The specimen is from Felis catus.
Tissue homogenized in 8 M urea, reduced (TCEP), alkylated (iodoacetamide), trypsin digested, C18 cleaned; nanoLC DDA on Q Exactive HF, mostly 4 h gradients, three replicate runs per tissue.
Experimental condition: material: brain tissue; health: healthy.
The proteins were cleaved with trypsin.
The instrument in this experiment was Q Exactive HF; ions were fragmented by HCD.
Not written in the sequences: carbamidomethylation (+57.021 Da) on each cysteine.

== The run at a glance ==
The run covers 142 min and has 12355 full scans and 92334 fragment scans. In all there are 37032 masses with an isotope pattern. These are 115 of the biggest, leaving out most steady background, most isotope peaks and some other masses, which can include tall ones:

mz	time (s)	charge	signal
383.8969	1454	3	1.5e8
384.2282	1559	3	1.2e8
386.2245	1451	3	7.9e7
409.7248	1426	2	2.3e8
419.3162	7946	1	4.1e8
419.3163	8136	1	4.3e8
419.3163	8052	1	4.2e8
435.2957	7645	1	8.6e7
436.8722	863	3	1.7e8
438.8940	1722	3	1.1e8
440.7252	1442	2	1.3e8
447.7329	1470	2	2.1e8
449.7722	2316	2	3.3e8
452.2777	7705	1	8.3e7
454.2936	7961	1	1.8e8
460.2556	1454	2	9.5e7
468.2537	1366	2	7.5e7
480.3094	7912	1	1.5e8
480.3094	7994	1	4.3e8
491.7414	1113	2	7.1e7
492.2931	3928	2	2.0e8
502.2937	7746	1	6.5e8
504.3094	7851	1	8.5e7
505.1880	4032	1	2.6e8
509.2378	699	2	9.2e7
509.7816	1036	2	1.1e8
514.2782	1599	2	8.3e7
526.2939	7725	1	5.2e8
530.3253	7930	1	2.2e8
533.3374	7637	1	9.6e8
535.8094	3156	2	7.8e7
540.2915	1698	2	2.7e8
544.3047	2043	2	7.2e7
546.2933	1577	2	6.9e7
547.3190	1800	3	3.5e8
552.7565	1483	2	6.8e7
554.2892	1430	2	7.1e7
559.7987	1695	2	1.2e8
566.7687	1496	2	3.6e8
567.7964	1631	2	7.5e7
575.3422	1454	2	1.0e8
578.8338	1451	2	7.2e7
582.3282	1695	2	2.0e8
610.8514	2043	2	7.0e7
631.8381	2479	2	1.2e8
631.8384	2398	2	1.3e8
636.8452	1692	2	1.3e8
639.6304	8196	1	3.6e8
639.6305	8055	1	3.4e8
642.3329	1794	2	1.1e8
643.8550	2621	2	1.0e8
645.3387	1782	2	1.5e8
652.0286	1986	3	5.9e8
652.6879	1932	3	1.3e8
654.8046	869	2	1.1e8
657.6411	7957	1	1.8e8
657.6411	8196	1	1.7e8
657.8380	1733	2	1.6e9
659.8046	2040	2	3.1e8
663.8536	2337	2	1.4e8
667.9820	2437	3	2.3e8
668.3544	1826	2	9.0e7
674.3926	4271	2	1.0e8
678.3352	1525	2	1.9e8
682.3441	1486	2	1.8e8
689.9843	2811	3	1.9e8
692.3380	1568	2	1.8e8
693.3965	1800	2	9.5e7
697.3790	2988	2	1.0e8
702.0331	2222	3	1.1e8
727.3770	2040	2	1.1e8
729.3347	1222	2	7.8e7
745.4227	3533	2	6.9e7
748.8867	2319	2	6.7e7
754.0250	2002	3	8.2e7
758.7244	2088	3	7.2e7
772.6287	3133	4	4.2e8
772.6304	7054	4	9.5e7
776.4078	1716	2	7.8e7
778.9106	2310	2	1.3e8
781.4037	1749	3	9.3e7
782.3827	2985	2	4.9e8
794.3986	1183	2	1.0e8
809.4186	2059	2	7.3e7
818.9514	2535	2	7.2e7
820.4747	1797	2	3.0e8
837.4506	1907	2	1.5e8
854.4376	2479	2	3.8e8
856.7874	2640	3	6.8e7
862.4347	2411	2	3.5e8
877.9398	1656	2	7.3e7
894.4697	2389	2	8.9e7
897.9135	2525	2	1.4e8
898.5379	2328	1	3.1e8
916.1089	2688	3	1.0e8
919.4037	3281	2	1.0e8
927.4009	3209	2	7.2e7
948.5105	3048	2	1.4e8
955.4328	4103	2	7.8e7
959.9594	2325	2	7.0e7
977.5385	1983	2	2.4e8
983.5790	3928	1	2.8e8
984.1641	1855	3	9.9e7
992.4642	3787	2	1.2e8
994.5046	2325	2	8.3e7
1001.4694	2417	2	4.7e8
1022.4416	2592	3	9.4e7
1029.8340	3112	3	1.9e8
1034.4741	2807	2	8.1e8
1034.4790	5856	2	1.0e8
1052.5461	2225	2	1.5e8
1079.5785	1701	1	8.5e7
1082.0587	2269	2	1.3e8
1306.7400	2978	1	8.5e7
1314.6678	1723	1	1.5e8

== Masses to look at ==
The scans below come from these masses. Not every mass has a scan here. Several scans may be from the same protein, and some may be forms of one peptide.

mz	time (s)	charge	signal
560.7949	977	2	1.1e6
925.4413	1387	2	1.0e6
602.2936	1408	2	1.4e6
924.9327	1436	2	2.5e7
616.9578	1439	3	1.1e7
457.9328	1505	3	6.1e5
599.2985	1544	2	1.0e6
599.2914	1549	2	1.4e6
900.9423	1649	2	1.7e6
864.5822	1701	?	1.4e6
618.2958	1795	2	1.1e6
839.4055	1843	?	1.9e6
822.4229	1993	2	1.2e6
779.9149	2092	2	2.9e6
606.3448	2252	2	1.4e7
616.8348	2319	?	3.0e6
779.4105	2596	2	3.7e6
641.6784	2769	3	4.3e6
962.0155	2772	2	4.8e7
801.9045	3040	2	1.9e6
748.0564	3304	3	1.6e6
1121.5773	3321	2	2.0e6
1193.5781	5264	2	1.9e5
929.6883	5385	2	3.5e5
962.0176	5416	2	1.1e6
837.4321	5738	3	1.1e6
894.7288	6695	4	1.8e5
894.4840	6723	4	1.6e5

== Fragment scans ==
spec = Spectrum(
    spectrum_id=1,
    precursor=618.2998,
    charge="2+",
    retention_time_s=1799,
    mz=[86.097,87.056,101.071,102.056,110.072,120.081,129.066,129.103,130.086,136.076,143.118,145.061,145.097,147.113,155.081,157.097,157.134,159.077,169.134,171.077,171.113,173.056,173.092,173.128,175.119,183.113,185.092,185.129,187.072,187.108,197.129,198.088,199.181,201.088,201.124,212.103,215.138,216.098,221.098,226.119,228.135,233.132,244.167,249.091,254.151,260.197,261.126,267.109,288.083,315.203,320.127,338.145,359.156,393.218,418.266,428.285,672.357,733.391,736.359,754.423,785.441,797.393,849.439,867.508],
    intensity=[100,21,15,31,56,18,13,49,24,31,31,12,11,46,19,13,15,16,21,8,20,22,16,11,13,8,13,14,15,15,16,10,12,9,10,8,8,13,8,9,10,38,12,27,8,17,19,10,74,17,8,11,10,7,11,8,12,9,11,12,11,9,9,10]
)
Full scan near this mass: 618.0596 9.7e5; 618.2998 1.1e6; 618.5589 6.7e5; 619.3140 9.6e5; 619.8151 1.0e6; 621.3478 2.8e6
Interpreted peaks: y1 +K 147.113 | y3 +M(+15.99)V 393.218 | y6 +EDV 736.359 | y7 +I 849.439 | b2 +DG 173.056 | b3 +D 288.083 | y1-H2O 129.103 | y1-NH3 130.086 | y4-CH4SO 428.285 | y6-CH4SO 672.357 | y7-CH4SO 785.441 | a2 145.061 | imm L/I 86.097 | imm E 102.056
Candidate sequences:
1. DGDVIEDVM(+15.99)VK (99%)
Protein: Endonuclease domain containing 1 (ENDOD1, A0ABI7XBC2)

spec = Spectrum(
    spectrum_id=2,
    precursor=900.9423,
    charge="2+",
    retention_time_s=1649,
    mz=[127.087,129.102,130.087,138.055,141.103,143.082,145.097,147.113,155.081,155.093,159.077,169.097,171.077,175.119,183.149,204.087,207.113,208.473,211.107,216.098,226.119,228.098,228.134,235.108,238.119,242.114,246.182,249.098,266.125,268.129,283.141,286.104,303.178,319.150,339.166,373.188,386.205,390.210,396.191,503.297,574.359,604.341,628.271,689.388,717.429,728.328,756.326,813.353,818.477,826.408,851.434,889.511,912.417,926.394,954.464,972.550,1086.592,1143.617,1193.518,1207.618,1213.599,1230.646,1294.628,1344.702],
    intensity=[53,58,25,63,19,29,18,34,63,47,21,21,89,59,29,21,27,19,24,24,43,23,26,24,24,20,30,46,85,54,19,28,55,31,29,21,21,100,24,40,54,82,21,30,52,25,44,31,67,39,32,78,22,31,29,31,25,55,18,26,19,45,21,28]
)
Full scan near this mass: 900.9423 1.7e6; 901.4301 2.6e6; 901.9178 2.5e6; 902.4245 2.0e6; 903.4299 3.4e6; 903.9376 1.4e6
Interpreted peaks: y1 +R 175.119 | y3 +GA 303.178 | y4 +S 390.210 | y5 +I 503.297 | y6 +T 604.341 | y7 +L 717.429 | y8 +T 818.477 | y9 +A 889.511 | y12 +GNM(+15.99) 1207.618 | y13 +S 1294.628 | b2 +FS 235.108 | y4-NH3 373.188 | y10-CH4SO 972.550 | y11-CH4SO 1086.592 | y12-CH4SO 1143.617 | y13-CH4SO 1230.646 | a2 207.113 | int(SGA) 216.098
Candidate sequences:
1. FSGTNSGNM(+15.99)ATLTISGAR (99%)
Protein: Ig-like domain-containing protein (A0ABI7YVB0)

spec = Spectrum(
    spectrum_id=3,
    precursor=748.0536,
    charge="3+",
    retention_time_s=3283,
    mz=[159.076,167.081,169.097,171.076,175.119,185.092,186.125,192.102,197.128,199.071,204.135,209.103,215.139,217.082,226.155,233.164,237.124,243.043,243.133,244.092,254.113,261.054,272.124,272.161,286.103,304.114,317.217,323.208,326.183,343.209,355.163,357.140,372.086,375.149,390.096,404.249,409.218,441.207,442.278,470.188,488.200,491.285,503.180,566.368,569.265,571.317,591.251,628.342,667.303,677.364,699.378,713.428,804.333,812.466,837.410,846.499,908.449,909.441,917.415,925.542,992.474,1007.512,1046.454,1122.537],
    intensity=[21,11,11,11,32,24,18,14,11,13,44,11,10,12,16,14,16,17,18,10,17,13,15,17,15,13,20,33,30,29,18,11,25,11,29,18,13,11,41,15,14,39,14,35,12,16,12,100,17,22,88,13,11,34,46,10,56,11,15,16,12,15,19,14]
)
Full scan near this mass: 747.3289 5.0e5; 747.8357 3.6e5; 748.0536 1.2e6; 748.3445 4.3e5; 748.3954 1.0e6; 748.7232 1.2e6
Interpreted peaks: y1 +R 175.119 | y3 +PA 343.209 | y4 +V 442.278 | y5 +E 571.317 | y6 +G 628.342 | y7 +A 699.378 | y8 +L 812.466 | y9 +L 925.542 | b2 +SA 159.076 | b3 +L 272.161 | y3-NH3 326.183 | int(STGE) 375.149
Candidate sequences:
1. SALPTSGSSTGELELLAGEVPAR (99%)
Protein: ENTH domain-containing protein (EPN1, A0ABI7ZUU4)

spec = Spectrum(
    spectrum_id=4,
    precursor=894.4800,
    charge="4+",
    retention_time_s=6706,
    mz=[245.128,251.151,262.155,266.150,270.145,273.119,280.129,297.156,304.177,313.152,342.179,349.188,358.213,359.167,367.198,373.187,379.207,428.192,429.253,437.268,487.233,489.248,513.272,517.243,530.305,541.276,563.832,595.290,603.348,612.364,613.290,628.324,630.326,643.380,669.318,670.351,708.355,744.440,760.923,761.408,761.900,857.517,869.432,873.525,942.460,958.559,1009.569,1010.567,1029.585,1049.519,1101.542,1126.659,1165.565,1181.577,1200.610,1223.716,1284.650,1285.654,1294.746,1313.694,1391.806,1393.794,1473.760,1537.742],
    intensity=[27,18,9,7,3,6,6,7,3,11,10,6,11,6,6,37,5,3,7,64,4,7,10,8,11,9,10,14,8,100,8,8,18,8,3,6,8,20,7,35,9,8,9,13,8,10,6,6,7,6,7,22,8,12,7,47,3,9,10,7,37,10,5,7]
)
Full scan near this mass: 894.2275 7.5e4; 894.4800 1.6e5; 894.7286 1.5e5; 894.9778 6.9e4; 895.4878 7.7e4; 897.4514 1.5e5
Interpreted peaks: y4 530.305 | y5 +L 643.380 | y6 +T 744.440 | y7 +L 857.517 | y8 +T 958.559 | y9 +A 1029.585 | y10 +P 1126.659 | y10(2+) 563.832 | y11 +P 1223.716 | y11(2+) 612.364 | y12 +A 1294.746 | y13 +P 1391.806 | b3 +ASN 273.119 | b5 +PF 517.243 | b6 +L 630.326 | b10 942.460 | y4-NH3 513.272 | y11-H2O(2+) 603.348 | b6-NH3 613.290 | a3 245.128 | a5 489.248 | int(PAP) 266.150 | int(APT) 270.145 | int(QPA) 297.156 | int(TNP) 313.152 | int(PFL) 358.213 | int(PPAT) 367.198 | int(PFQ) 373.187 | int(NPFQ) 487.233 | int(PFQPA) 541.276
Candidate sequences:
1. ASNPFLPSGAPTTGPSITNPFQPAPPATLTLNQLR with an M+1 precursor (65%)
2. ASNPFLPSGAPTTGPSITNPFQ(+0.98)PAPPATLTLNQLR (15%)
3. ASNPFLPSGAPTTGPSITN(+0.98)PFQPAPPATLTLNQLR (10%)
Protein: ENTH domain-containing protein (EPN1, A0ABI7ZUU4)

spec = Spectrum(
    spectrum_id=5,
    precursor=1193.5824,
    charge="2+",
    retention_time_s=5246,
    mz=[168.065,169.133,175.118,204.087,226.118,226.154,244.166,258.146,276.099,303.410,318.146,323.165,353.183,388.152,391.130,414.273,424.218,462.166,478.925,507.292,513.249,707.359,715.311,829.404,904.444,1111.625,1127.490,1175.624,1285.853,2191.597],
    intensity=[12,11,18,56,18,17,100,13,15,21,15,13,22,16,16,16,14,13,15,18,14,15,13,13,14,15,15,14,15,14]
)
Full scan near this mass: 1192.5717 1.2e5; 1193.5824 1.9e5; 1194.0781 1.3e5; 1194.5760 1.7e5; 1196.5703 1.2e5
Interpreted peaks: no assignments
Candidate sequences: unassigned

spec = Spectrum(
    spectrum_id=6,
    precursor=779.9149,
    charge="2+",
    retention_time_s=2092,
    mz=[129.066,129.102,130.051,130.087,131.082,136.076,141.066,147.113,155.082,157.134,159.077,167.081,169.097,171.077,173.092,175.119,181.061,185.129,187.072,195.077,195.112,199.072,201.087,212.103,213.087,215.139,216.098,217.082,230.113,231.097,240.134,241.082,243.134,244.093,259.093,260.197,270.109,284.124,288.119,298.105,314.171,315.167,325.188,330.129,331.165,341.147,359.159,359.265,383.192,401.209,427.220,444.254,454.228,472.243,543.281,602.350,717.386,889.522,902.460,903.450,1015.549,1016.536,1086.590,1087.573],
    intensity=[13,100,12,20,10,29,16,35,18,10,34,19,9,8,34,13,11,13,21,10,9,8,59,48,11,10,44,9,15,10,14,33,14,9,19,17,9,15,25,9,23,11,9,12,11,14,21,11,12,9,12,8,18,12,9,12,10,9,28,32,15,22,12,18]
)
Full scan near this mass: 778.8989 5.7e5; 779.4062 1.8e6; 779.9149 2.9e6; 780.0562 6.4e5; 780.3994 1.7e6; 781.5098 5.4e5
Interpreted peaks: y1 +K 147.113 | y7 903.450 | y8 +L 1016.536 | y9 +A 1087.573 | b2 +QT 230.113 | b4 +LE 472.243 | b5 +A 543.281 | y1-H2O 129.102 | y1-NH3 130.087 | y3-NH3 359.159 | b2-H2O 212.103 | b2-NH3 213.087 | b3-H2O 325.188 | b4-H2O 454.228 | int(LEA) 314.171 | imm Y 136.076
Candidate sequences:
1. QTLEALNYLHDNK (60%)
2. other (40%)
Protein: non-specific serine/threonine protein kinase (SLK, A0ABI7VZE5), if the peptide is right

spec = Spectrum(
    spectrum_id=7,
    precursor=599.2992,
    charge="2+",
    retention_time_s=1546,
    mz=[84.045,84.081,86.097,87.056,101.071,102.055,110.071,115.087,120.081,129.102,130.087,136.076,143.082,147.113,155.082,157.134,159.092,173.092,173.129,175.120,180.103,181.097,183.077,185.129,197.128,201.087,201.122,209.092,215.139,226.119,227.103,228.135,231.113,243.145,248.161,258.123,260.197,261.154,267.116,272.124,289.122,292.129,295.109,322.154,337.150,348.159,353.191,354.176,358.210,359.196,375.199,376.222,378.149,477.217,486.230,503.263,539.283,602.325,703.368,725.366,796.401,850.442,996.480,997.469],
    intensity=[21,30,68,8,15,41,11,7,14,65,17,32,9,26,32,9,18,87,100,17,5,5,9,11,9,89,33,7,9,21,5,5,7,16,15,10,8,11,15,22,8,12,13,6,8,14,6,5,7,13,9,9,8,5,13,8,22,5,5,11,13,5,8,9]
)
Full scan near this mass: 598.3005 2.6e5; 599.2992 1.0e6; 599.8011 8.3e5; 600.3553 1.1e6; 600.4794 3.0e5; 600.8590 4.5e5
Interpreted peaks: y2 +KN 261.154 | y3 +N 375.199 | y4 +Q 503.263 | y5 +V 602.325 | y6 +T 703.368 | y7 +F 850.442 | y8 +M(+15.99) 997.469 | b2 +SI 201.122 | b3 +M(+15.99) 348.159 | y2-H2O 243.145 | y4-NH3 486.230 | b4-H2O 477.217 | a2 173.129 | imm Q-NH3 84.045 | imm K-NH3 84.081 | imm L/I 86.097 | imm N 87.056 | imm Q 101.071 | imm F 120.081
Candidate sequences:
1. SIM(+15.99)FTVQNKN (99%)
Protein: Interleukin-18 (IL18, Q95M33)
Apparently also in the isolation window: AEAEAWYQTK, charge 2, m/z 598.78; its peaks: y1 147.113 | b2 201.087 | y2 248.161 | b3 272.124 | y3 376.222 | y4 539.283 | y5 725.366 | y6 796.401 | y8 996.480

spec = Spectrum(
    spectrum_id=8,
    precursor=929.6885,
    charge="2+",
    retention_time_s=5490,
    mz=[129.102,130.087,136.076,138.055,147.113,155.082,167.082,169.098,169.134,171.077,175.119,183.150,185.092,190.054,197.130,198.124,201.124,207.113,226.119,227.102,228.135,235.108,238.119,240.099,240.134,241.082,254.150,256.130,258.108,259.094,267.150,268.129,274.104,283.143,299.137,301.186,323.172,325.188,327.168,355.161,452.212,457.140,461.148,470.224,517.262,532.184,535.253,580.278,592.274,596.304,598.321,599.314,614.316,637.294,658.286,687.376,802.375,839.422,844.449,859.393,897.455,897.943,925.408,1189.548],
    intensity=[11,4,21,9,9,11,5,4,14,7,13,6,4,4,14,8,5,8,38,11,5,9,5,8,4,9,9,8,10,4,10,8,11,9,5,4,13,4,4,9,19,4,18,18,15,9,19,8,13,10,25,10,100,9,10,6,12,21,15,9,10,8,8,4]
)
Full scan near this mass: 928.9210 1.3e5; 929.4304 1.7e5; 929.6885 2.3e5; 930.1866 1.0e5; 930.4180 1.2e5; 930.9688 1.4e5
Interpreted peaks: no assignments
Candidate sequences: unknown

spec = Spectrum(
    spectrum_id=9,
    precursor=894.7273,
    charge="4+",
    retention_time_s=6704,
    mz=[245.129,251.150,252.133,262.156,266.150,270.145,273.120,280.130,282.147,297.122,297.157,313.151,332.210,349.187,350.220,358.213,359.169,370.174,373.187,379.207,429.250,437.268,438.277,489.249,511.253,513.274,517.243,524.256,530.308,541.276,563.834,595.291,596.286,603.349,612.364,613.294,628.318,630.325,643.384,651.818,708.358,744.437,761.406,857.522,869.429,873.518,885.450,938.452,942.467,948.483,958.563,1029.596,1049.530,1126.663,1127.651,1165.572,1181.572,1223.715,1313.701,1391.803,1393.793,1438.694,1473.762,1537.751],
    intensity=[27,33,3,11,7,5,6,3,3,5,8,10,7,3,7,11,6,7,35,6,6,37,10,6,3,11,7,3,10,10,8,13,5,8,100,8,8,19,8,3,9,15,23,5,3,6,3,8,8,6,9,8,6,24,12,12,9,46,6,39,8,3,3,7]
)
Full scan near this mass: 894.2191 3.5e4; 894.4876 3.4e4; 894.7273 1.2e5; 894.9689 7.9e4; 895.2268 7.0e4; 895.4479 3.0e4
Interpreted peaks: y4 530.308 | y5 +L 643.384 | y6 +T 744.437 | y7 +L 857.522 | y8 +T 958.563 | y9 +A 1029.596 | y10 +P 1126.663 | y10(2+) 563.834 | y11 +P 1223.715 | y11(2+) 612.364 | y13 +PA 1391.803 | b3 +ASN 273.120 | b4 +P 370.174 | b5 +F 517.243 | b6 +L 630.325 | b10 942.467 | y4-NH3 513.274 | y11-H2O(2+) 603.349 | b6-NH3 613.294 | a3 245.129 | a5 489.249 | int(APT-H2O) 252.133 | int(PAP) 266.150 | int(APT) 270.145 | int(QPA) 297.157 | int(TNP) 313.151 | int(PFL) 358.213 | int(NPF) 359.169 | int(PFQ) 373.187 | int(PSGAPT) 511.253 | int(PFQPA) 541.276
Candidate sequences:
1. ASNPFLPSGAPTTGPSITNPFQPAPPATLTLNQLR with an M+2 precursor (70%)
2. ASNPFLPSGAPTTGPSITN(+0.98)PFQPAPPATLTLNQLR with an M+1 precursor (15%)
3. other (15%)
Protein: ENTH domain-containing protein (EPN1, A0ABI7ZUU4)

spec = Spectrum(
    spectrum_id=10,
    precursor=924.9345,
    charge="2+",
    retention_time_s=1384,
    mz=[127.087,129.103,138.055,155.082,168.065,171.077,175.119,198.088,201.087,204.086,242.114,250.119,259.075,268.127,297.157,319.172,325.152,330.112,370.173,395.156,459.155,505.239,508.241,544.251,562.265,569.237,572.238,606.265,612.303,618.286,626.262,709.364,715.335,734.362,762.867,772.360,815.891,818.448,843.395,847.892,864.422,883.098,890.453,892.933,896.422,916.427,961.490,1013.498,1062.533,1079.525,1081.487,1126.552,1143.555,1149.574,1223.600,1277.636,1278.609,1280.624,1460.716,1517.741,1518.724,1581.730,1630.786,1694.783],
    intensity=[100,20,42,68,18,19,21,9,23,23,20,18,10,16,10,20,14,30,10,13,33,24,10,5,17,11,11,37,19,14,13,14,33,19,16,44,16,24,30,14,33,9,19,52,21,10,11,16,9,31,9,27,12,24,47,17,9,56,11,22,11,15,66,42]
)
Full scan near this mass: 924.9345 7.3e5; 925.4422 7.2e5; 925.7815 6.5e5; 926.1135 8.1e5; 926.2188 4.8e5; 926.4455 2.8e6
Interpreted peaks: y1 +R 175.119 | y5 606.265 | y6 +K 734.362 | y8 +GV 890.453 | y9 +A 961.490 | y10 +T 1062.533 | y11 +S 1149.574 | y12 +Q 1277.636 | b2 +(-17.03)-QM(+15.99) 259.075 | b3 +A 330.112 | b4 +E 459.155 | b5 +I 572.238 | b4-CH4SO 395.156 | b5-CH4SO 508.241 | parent-CH4SO(2+) 892.933 | parent-NH3(2+) 916.427
Candidate sequences:
1. (-17.03)-QM(+15.99)AEIQSTAGVKPSCSR (99%)
Protein: Neurexin-1 (NRXN1, A0ABI7XL70)

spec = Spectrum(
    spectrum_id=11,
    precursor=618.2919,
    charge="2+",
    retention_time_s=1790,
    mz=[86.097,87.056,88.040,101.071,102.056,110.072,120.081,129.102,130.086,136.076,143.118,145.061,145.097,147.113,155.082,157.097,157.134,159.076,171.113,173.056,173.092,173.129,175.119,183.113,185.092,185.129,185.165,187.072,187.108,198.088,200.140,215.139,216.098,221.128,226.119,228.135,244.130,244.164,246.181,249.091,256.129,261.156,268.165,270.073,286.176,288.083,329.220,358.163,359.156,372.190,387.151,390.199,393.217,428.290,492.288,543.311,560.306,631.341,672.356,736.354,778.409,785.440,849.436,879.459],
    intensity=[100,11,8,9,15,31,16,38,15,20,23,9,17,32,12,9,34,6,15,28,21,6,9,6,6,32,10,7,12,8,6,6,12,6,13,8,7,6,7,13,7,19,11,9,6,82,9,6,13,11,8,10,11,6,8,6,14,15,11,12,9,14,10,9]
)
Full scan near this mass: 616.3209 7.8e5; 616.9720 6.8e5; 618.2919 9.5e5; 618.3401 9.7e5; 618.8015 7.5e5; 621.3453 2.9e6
Same precursor as scan 1 and at about the same time. Recurring here: scan 1's b2, b3, y1, y3, y6 and y7.
Interpreted peaks: y1 +K 147.113 | y2 +V 246.181 | y3 +M(+15.99) 393.217 | y4 +V 492.288 | y6 +ED 736.354 | y7 +I 849.436 | b2 +DG 173.056 | b3 +D 288.083 | b4 +V 387.151 | y1-H2O 129.102 | y1-NH3 130.086 | y3-CH4SO 329.220 | y4-CH4SO 428.290 | y5-CH4SO 543.311 | y6-CH4SO 672.356 | y7-CH4SO 785.440 | b3-H2O 270.073 | a1 88.040 | a2 145.061 | a4 359.156 | int(IED) 358.163 | imm L/I 86.097 | imm E 102.056
Candidate sequences:
1. DGDVIEDVM(+15.99)VK (99%)
Protein: Endonuclease domain containing 1 (ENDOD1, A0ABI7XBC2)
Apparently also in the isolation window: LATATFAGIENK, charge 2, m/z 618.34; its peaks: b2 185.129 | y2 261.156 | b3 286.176 | y3 390.199 | y5 560.306 | y6 631.341 | y7 778.409 | y8 879.459

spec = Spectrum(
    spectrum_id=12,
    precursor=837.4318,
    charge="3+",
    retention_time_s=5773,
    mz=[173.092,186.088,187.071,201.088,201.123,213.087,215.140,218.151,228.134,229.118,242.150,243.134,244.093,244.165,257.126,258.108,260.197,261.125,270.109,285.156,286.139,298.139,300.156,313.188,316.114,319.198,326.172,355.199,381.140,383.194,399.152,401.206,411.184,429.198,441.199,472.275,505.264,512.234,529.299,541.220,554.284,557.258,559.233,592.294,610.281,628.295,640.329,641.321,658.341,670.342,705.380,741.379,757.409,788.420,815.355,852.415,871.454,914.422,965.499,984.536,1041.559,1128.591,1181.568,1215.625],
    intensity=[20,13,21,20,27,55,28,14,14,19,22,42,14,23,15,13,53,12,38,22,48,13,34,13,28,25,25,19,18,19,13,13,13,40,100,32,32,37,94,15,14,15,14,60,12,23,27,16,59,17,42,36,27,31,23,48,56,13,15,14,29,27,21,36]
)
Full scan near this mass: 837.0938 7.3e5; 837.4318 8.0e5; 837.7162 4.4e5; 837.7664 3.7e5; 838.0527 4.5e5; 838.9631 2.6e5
Interpreted peaks: no assignments
Candidate sequences: unassigned

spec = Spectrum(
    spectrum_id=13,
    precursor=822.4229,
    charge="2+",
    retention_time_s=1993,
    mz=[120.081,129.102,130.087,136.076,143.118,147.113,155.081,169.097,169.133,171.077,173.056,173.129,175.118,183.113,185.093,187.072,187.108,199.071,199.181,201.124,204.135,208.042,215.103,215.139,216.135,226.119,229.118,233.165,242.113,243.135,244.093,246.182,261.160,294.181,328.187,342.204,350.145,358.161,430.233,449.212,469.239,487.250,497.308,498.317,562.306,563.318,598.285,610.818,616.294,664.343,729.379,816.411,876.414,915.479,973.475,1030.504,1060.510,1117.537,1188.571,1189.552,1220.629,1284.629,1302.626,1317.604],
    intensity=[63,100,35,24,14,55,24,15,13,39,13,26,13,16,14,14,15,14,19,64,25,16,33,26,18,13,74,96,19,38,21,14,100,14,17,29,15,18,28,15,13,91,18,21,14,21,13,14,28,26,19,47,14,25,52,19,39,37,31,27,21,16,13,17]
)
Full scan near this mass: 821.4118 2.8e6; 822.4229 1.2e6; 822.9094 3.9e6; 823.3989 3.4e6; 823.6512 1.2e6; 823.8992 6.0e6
Interpreted peaks: y1 +R 175.118 | y6 664.343 | y8 +PD 876.414 | y9 +P 973.475 | y10 +S 1060.510 | y11 +E 1189.552 | y12 +I 1302.626 | b2 +EV 229.118 | b3 +L 342.204 | y12-H2O 1284.629 | a2 201.124 | imm Y 136.076
Candidate sequences:
1. EVLIESPPDYSAAPR (98%)
Protein: Surfactant protein C (SFTPC, A0ABI7XYZ6)
Apparently also in the isolation window: VDIEASDVSLEGPEGK, charge 2, m/z 822.90; its peaks: y1 147.113 | y2 204.135 | b2 215.103 | b3 328.187 | y4 430.233 | y5 487.250 | y6 616.294 | y7 729.379 | y8 816.411 | y9 915.479 | y10 1030.504 | y11 1117.537 | y12 1188.571

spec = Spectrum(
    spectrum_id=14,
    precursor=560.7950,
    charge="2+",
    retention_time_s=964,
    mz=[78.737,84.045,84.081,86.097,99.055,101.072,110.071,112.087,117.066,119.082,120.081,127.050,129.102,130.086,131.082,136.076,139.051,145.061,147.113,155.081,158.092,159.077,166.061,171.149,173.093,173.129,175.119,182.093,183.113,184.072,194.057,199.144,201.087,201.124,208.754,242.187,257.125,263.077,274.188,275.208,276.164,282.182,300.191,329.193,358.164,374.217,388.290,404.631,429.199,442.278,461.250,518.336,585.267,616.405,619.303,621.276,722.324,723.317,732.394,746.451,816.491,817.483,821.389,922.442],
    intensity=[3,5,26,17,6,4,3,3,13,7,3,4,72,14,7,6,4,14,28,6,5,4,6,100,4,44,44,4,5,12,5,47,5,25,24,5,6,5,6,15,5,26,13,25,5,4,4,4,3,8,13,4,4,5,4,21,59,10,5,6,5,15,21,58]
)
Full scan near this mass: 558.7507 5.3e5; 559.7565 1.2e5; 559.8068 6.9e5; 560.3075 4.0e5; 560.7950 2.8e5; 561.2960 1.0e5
Interpreted peaks: y1 +R 175.119 | y4 +AGA 374.217 | y5 +S 461.250 | y6 +C 621.276 | y7 +T 722.324 | y8 +V 821.389 | y9 +T 922.442 | b2 +VV 199.144 | b3 +T 300.191 | y1-NH3 158.092 | b3-H2O 282.182 | a2 171.149 | int(SA-CO) 131.082 | int(SA) 159.077 | int(VT-CO) 173.129 | int(VT-H2O) 183.113 | int(VT) 201.124 | imm R-NH3 112.087
Candidate sequences:
1. VVTVTCSAGAR (99%)
Protein: Ig-like domain-containing protein (ICAM5, A0ABI7Z9L0)

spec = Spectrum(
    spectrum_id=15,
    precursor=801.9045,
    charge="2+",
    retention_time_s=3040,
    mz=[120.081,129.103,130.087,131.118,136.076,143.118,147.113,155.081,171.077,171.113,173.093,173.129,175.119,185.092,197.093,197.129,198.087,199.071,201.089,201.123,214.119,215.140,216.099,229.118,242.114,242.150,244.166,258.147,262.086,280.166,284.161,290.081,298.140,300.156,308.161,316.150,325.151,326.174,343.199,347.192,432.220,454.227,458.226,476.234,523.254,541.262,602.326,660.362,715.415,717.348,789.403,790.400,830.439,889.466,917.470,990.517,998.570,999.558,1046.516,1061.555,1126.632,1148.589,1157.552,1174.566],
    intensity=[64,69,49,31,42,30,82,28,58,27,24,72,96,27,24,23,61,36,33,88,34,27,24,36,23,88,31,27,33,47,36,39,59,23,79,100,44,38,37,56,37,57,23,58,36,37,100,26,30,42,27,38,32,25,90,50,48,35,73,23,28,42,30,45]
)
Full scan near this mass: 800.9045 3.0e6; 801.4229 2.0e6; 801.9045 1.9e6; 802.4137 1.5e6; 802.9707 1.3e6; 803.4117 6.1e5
Interpreted peaks: y1 +R 175.119 | y5 602.326 | y6 +D 717.348 | y7 +L 830.439 | y8 +S 917.470 | y9 +E 1046.516 | y10 +Q 1174.566 | b2 +LS 201.123 | b3 +D 316.150 | y10-NH3 1157.552 | b3-H2O 298.140 | a2 173.129 | int(ALD) 300.156 | int(LQES) 458.226
Candidate sequences:
1. LSDLQESLDQALDR (99%)
Protein: Laminin subunit alpha 4 (LAMA4, A0ABI7VX17)

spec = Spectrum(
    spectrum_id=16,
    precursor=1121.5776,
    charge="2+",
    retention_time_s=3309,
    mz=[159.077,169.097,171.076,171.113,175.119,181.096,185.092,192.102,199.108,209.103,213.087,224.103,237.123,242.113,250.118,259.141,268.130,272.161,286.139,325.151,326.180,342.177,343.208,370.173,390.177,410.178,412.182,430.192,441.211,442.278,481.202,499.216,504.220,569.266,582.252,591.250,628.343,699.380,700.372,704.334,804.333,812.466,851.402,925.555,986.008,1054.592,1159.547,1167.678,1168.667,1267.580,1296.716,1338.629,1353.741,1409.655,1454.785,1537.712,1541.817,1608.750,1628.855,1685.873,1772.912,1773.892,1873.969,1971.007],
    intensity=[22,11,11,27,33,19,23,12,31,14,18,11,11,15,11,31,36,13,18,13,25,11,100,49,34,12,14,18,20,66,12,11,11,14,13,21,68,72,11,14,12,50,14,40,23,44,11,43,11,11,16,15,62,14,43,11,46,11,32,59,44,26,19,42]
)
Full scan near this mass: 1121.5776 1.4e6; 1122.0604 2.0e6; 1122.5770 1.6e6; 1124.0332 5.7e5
The same neutral mass as scan 3, in a different charge state and at about the same time. The peaks in common include scan 3's b3, y1, y3, y4, y6, y7, y8 and y9.
Interpreted peaks: y1 +R 175.119 | y3 +PA 343.208 | y4 +V 442.278 | y6 +GE 628.343 | y7 +A 699.380 | y8 +L 812.466 | y9 +L 925.555 | y10 +E 1054.592 | y11 +L 1167.678 | y12 +E 1296.716 | y13 +G 1353.741 | y14 +T 1454.785 | y15 +S 1541.817 | y16 +S 1628.855 | y17 +G 1685.873 | y18 +S 1772.912 | y19 +T 1873.969 | y20 +P 1971.007 | y20(2+) 986.008 | b2 +SA 159.077 | b3 +L 272.161 | y3-NH3 326.180 | int(PA) 169.097 | int(PT-CO) 171.113 | int(PT-H2O) 181.096 | int(PT) 199.108 | int(PTS-H2O) 268.130 | int(PTS) 286.139 | int(PTSGS) 430.192
Candidate sequences:
1. SALPTSGSSTGELELLAGEVPAR (99%)
Protein: ENTH domain-containing protein (EPN1, A0ABI7ZUU4)
Apparently also in the isolation window: YTPSGQAGAAASESLFISNHAY, charge 2, m/z 1121.52; its peaks: y3 390.177 | y4 504.220 | y5 591.250 | y6 704.334 | y7 851.402 | y12 1338.629

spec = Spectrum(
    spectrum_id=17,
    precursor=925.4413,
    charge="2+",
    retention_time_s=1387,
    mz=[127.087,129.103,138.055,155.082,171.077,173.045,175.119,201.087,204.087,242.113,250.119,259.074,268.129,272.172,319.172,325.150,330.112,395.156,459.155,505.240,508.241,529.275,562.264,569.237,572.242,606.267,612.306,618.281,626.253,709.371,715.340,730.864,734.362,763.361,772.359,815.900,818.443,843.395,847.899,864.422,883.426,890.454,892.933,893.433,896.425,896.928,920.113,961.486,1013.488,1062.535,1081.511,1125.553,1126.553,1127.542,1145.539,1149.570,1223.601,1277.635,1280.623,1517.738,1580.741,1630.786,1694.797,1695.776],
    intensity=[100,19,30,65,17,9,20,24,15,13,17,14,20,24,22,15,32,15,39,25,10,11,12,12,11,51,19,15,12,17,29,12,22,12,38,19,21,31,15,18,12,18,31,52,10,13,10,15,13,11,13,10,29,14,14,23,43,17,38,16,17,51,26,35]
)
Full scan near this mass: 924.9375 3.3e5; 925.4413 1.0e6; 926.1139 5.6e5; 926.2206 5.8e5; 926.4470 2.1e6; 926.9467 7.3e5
Compared with scan 10, this peptide measures about 1.01 Da heavier. Recurring here: scan 10's y1, y5, y6, y8, y9, y10, y11 and y12.
Interpreted peaks: y1 +R 175.119 | y5 606.267 | y6 +K 734.362 | y8 +GV 890.454 | y9 +A 961.486 | y10 +T 1062.535 | y11 +S 1149.570 | y12 +Q 1277.635
Candidate sequences:
1. QMAEIQSTAGVKPSCSR (90%)
Protein: Neurexin-1 (NRXN1, A0ABI7XL70)

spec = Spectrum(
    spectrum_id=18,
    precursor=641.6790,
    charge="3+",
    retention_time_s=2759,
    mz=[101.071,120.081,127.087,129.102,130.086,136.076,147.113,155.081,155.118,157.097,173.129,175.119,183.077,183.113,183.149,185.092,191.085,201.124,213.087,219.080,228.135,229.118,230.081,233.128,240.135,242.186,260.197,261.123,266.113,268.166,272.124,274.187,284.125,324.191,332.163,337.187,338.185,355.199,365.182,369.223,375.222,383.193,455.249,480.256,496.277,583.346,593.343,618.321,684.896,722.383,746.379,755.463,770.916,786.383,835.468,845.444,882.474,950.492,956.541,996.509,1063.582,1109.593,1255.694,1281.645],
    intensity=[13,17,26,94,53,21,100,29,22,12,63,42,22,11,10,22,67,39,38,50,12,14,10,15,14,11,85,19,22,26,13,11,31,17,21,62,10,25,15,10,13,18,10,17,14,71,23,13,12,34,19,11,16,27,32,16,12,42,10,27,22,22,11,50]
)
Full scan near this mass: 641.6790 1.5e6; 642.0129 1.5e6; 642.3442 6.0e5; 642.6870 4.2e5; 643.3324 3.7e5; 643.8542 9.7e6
Interpreted peaks: y1 +K 147.113 | y2 +L 260.197 | y3 +D 375.222 | y7 755.463 | y11 1255.694 | y12(2+) +I 684.896 | y14(2+) +GD 770.916 | b2 +(-17.03)-QA 183.077 | b3 +T 284.125 | b4 +V 383.193 | y1-H2O 129.102 | y1-NH3 130.086 | y2-H2O 242.186 | b3-H2O 266.113 | b4-H2O 365.182 | a2 155.081 | a4 355.199 | int(PGL) 268.166 | int(VGD) 272.124 | int(PGLLD) 496.277 | imm Q 101.071
Candidate sequences:
1. (-17.03)-QATVGDINTERPGLLDLK (99%)
Protein: Acyl-CoA-binding protein (REEP5, A0ABI7WN12)
Apparently also in the isolation window: M(+15.99)ALDIEIAAYR, charge 2, m/z 641.33; its peaks: y1 175.119 | b2 219.080 | b3 332.163 | y4 480.256 | y5 593.343 | y6 722.383 | y7 835.468 | y8 950.492 | y9 1063.582

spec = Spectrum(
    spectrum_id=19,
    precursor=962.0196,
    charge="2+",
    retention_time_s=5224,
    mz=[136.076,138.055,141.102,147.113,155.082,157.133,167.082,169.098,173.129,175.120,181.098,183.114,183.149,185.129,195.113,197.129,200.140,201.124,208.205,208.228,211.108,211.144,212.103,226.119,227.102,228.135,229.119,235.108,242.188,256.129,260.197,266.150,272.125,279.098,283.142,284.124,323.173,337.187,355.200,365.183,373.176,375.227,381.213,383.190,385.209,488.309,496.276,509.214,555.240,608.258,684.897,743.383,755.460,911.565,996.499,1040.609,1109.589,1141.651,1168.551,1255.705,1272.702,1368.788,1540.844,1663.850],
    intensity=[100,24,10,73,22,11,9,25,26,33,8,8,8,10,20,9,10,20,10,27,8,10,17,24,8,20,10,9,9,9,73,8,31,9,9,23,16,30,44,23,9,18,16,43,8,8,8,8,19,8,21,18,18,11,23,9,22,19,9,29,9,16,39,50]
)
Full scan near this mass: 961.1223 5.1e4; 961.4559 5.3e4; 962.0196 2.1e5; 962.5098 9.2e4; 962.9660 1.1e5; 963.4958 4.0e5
The same neutral mass as scan 18, in a different charge state, but 41 min later. Shared peaks include that scan's b3, b4, y1, y2, y3, y7, y11 and y12(2+).
Interpreted peaks: y1 +K 147.113 | y2 +L 260.197 | y3 +D 375.227 | y4 +L 488.309 | y7 +PGL 755.460 | y8 +R 911.565 | y9 +E 1040.609 | y10 +T 1141.651 | y11 +N 1255.705 | y12 +I 1368.788 | y12(2+) 684.897 | y14 +GD 1540.844 | b3 +(-17.03)-QAT 284.124 | b4 +V 383.190 | b6 +GD 555.240 | b11 1168.551 | b16 1663.850 | y2-H2O 242.188 | b4-H2O 365.183 | a2 155.082 | a3 256.129 | a4 355.200 | int(TV-CO) 173.129 | int(TV-H2O) 183.114 | int(IN-CO) 200.140 | int(TV) 201.124 | int(IN) 228.135 | int(DI) 229.119 | int(VGD) 272.125 | int(VGDI) 385.209 | int(PGLLD) 496.276
Candidate sequences:
1. (-17.03)-QATVGDINTERPGLLDLK (99%)
Protein: Acyl-CoA-binding protein (REEP5, A0ABI7WN12)

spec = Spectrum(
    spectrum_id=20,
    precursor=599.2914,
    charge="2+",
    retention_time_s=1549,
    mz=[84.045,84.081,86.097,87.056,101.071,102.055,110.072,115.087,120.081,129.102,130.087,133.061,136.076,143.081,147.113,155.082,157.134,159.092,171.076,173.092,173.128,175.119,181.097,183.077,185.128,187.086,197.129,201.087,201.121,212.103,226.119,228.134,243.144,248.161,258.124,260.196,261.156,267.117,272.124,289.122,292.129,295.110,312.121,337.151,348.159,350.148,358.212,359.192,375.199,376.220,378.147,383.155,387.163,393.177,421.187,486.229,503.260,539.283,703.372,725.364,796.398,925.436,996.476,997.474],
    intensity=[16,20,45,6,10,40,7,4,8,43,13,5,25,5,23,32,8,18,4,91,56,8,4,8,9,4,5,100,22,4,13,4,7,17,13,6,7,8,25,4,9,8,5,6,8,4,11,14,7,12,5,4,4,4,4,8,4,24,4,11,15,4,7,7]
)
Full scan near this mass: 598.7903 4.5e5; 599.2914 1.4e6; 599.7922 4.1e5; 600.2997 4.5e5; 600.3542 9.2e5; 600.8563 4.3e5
Same precursor as scan 7 and at about the same time. The peaks in common include scan 7's b2, b3, y2, y3, y4, y6 and y8.
Interpreted peaks: y1 +N 133.061 | y2 +K 261.156 | y3 +N 375.199 | y4 +Q 503.260 | y6 +TV 703.372 | y8 +M(+15.99)F 997.474 | b2 +SI 201.121 | b3 +M(+15.99) 348.159 | y2-H2O 243.144 | y4-NH3 486.229 | a2 173.128 | imm Q-NH3 84.045 | imm K-NH3 84.081 | imm L/I 86.097 | imm N 87.056 | imm Q 101.071 | imm F 120.081
Candidate sequences:
1. SIM(+15.99)FTVQNKN (90%)
Protein: Interleukin-18 (IL18, Q95M33)
Apparently also in the isolation window: AEAEAWYQTK, charge 2, m/z 598.78; its peaks: y1 147.113 | b2 201.087 | y2 248.161 | b3 272.124 | y3 376.220 | y4 539.283 | y5 725.364 | y6 796.398 | y7 925.436 | y8 996.476

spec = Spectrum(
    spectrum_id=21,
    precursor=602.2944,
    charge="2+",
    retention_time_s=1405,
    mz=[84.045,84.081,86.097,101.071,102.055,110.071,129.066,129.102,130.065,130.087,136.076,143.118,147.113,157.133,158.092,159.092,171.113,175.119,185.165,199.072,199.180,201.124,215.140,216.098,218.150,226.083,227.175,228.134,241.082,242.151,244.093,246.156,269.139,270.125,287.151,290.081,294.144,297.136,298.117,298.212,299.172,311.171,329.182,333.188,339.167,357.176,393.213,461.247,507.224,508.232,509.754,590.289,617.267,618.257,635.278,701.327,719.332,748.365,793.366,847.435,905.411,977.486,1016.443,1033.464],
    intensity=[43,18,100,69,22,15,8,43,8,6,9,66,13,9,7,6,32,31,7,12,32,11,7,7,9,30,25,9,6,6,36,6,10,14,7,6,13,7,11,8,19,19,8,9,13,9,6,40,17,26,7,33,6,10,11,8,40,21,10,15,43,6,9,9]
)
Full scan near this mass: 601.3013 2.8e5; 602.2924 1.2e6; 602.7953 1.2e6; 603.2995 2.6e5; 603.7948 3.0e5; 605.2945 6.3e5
Interpreted peaks: y1 +R 175.119 | y2 +A 246.156 | y3 +S 333.188 | y5 +GA 461.247 | y6 +E 590.289 | y7 +E 719.332 | y8 +W 905.411 | y9 +Q 1033.464 | b2 +AV 171.113 | b3 +Q 299.172 | y1-NH3 158.092 | y7-H2O 701.327 | y9-NH3 1016.443 | y9-H2O(2+) 508.232 | a2 143.118 | int(GAS) 216.098 | imm E-H2O 84.045 | imm Q 101.071 | imm E 102.055 | imm W 159.092
Candidate sequences:
1. AVQWEEGASAR (99%)
Protein: Endonuclease domain containing 1 (ENDOD1, A0ABI7XBC2)
Apparently also in the isolation window: ENIVIQCEAK, charge 2, m/z 602.30; its peaks: y1 147.113 | y2 218.150 | b2 244.093 | b3 357.176 | y4 507.224 | y5 635.278 | y6 748.365 | y7 847.435

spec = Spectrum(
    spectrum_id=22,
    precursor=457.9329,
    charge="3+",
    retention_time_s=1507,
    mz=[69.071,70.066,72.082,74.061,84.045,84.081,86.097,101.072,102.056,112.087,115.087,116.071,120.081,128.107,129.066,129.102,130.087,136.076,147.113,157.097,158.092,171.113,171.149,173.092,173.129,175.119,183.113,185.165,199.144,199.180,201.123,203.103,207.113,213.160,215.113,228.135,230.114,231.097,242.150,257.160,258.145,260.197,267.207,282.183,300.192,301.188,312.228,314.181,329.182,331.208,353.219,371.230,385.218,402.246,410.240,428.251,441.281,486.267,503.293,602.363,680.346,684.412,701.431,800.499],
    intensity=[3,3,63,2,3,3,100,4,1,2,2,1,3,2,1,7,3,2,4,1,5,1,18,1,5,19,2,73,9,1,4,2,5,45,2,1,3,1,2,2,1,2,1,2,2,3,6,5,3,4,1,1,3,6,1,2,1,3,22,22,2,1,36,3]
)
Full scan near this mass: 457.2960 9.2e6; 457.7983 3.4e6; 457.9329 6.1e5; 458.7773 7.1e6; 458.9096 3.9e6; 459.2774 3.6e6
Interpreted peaks: y1 +K 147.113 | y1(2+) 74.061 | y2 +L 260.197 | b2 +VT 201.123 | y1-H2O 129.102 | y1-NH3 130.087 | y3-NH3 371.230 | b2-H2O 183.113 | a2 173.129 | imm V 72.082 | imm E-H2O 84.045 | imm K-NH3 84.081 | imm L/I 86.097 | imm Q 101.072 | imm E 102.056
Candidate sequences:
1. VTEQDKAVLQLK (85%)
2. other (15%)
Protein: Charged multivesicular body protein 6 (CHMP6, A0ABI7ZRT6)

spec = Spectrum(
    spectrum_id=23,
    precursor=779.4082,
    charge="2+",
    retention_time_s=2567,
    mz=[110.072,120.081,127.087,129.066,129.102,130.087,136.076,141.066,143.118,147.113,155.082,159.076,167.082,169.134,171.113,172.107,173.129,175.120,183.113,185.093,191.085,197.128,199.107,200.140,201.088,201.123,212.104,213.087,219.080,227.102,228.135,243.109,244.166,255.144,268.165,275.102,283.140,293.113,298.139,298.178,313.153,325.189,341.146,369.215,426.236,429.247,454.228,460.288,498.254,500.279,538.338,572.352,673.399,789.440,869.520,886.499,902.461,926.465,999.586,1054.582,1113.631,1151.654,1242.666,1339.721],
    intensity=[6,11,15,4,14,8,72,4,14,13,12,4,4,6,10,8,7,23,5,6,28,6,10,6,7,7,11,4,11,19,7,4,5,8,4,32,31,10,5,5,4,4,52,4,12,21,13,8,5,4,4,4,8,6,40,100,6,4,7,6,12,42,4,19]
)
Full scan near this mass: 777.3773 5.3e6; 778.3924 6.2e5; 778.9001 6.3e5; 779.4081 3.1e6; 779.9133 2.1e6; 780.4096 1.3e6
Interpreted peaks: y1 +R 175.120 | y4 +ALT 460.288 | y7 +SLE 789.440 | y8 +P 886.499 | y9 +I 999.586 | y10 +N 1113.631 | y11 +E 1242.666 | y12 +P 1339.721 | b2 +M(+15.99)A 219.080 | b2-CH4SO 155.082 | a2 191.085 | int(APE) 298.139 | int(IPS) 298.178 | int(NIP) 325.189 | int(PEN) 341.146 | int(PENI) 454.228 | int(PSLEA) 498.254
Candidate sequences:
1. M(+15.99)APENIPSLEALTR (99%)
Protein: Surfactant protein C (SFTPC, A0ABI7XYZ6)

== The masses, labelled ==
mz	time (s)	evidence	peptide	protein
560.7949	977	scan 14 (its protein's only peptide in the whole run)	VVTVTCSAGAR	ICAM5 (rests on one peptide)
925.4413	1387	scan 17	QMAEIQSTAGVKPSCSR	NRXN1
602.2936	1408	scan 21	AVQWEEGASAR	ENDOD1
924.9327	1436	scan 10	(-17.03)-QM(+15.99)AEIQSTAGVKPSCSR	NRXN1
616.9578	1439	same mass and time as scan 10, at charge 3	(-17.03)-QM(+15.99)AEIQSTAGVKPSCSR	NRXN1
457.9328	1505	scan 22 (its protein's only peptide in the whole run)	VTEQDKAVLQLK	CHMP6 (rests on one peptide)
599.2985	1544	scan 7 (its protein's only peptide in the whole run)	SIM(+15.99)FTVQNKN	IL18 (rests on one peptide)
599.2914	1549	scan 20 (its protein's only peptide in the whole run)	SIM(+15.99)FTVQNKN	IL18 (rests on one peptide)
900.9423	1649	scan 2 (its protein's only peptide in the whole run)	FSGTNSGNM(+15.99)ATLTISGAR	Ig-like domain-containing protein (A0ABI7YVB0) (rests on one peptide)
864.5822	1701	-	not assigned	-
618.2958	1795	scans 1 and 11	DGDVIEDVM(+15.99)VK	ENDOD1
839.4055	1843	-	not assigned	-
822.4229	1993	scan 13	EVLIESPPDYSAAPR	SFTPC
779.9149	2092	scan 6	QTLEALNYLHDNK (uncertain)	SLK, if the peptide is right
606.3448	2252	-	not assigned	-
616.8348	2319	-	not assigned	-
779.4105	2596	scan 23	M(+15.99)APENIPSLEALTR	SFTPC
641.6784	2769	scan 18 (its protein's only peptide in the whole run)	(-17.03)-QATVGDINTERPGLLDLK	REEP5 (rests on one peptide)
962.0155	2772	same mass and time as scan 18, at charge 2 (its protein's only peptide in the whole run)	(-17.03)-QATVGDINTERPGLLDLK	REEP5 (rests on one peptide)
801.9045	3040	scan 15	LSDLQESLDQALDR	LAMA4
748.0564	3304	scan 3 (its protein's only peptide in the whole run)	SALPTSGSSTGELELLAGEVPAR	EPN1 (rests on one peptide)
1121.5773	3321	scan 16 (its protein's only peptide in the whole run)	SALPTSGSSTGELELLAGEVPAR	EPN1 (rests on one peptide)
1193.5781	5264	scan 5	not assigned	-
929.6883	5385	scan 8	not assigned	-
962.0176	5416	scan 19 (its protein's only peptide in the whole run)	(-17.03)-QATVGDINTERPGLLDLK	REEP5 (rests on one peptide)
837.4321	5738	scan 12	not assigned	-
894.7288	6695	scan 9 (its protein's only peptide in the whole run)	ASNPFLPSGAPTTGPSITNPFQPAPPATLTLNQLR with an M+2 precursor (uncertain)	EPN1 (rests on one peptide)
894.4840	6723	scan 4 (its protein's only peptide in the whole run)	ASNPFLPSGAPTTGPSITNPFQPAPPATLTLNQLR with an M+1 precursor (uncertain)	EPN1 (rests on one peptide)

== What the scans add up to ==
- Scans 1, 11 and 21: 2 peptides of Endonuclease domain containing 1 (ENDOD1, A0ABI7XBC2). These scans cover residues 242-252 and 295-305 of its 500 residues.
- Scans 3, 4, 9 and 16: 2 peptides of ENTH domain-containing protein (EPN1, A0ABI7ZUU4). These scans cover residues 478-500 and 566-600 of its 642 residues.
- Scans 13 and 23: 2 peptides of Surfactant protein C (SFTPC, A0ABI7XYZ6). These scans cover residues 16-30 and 135-148 of its 227 residues.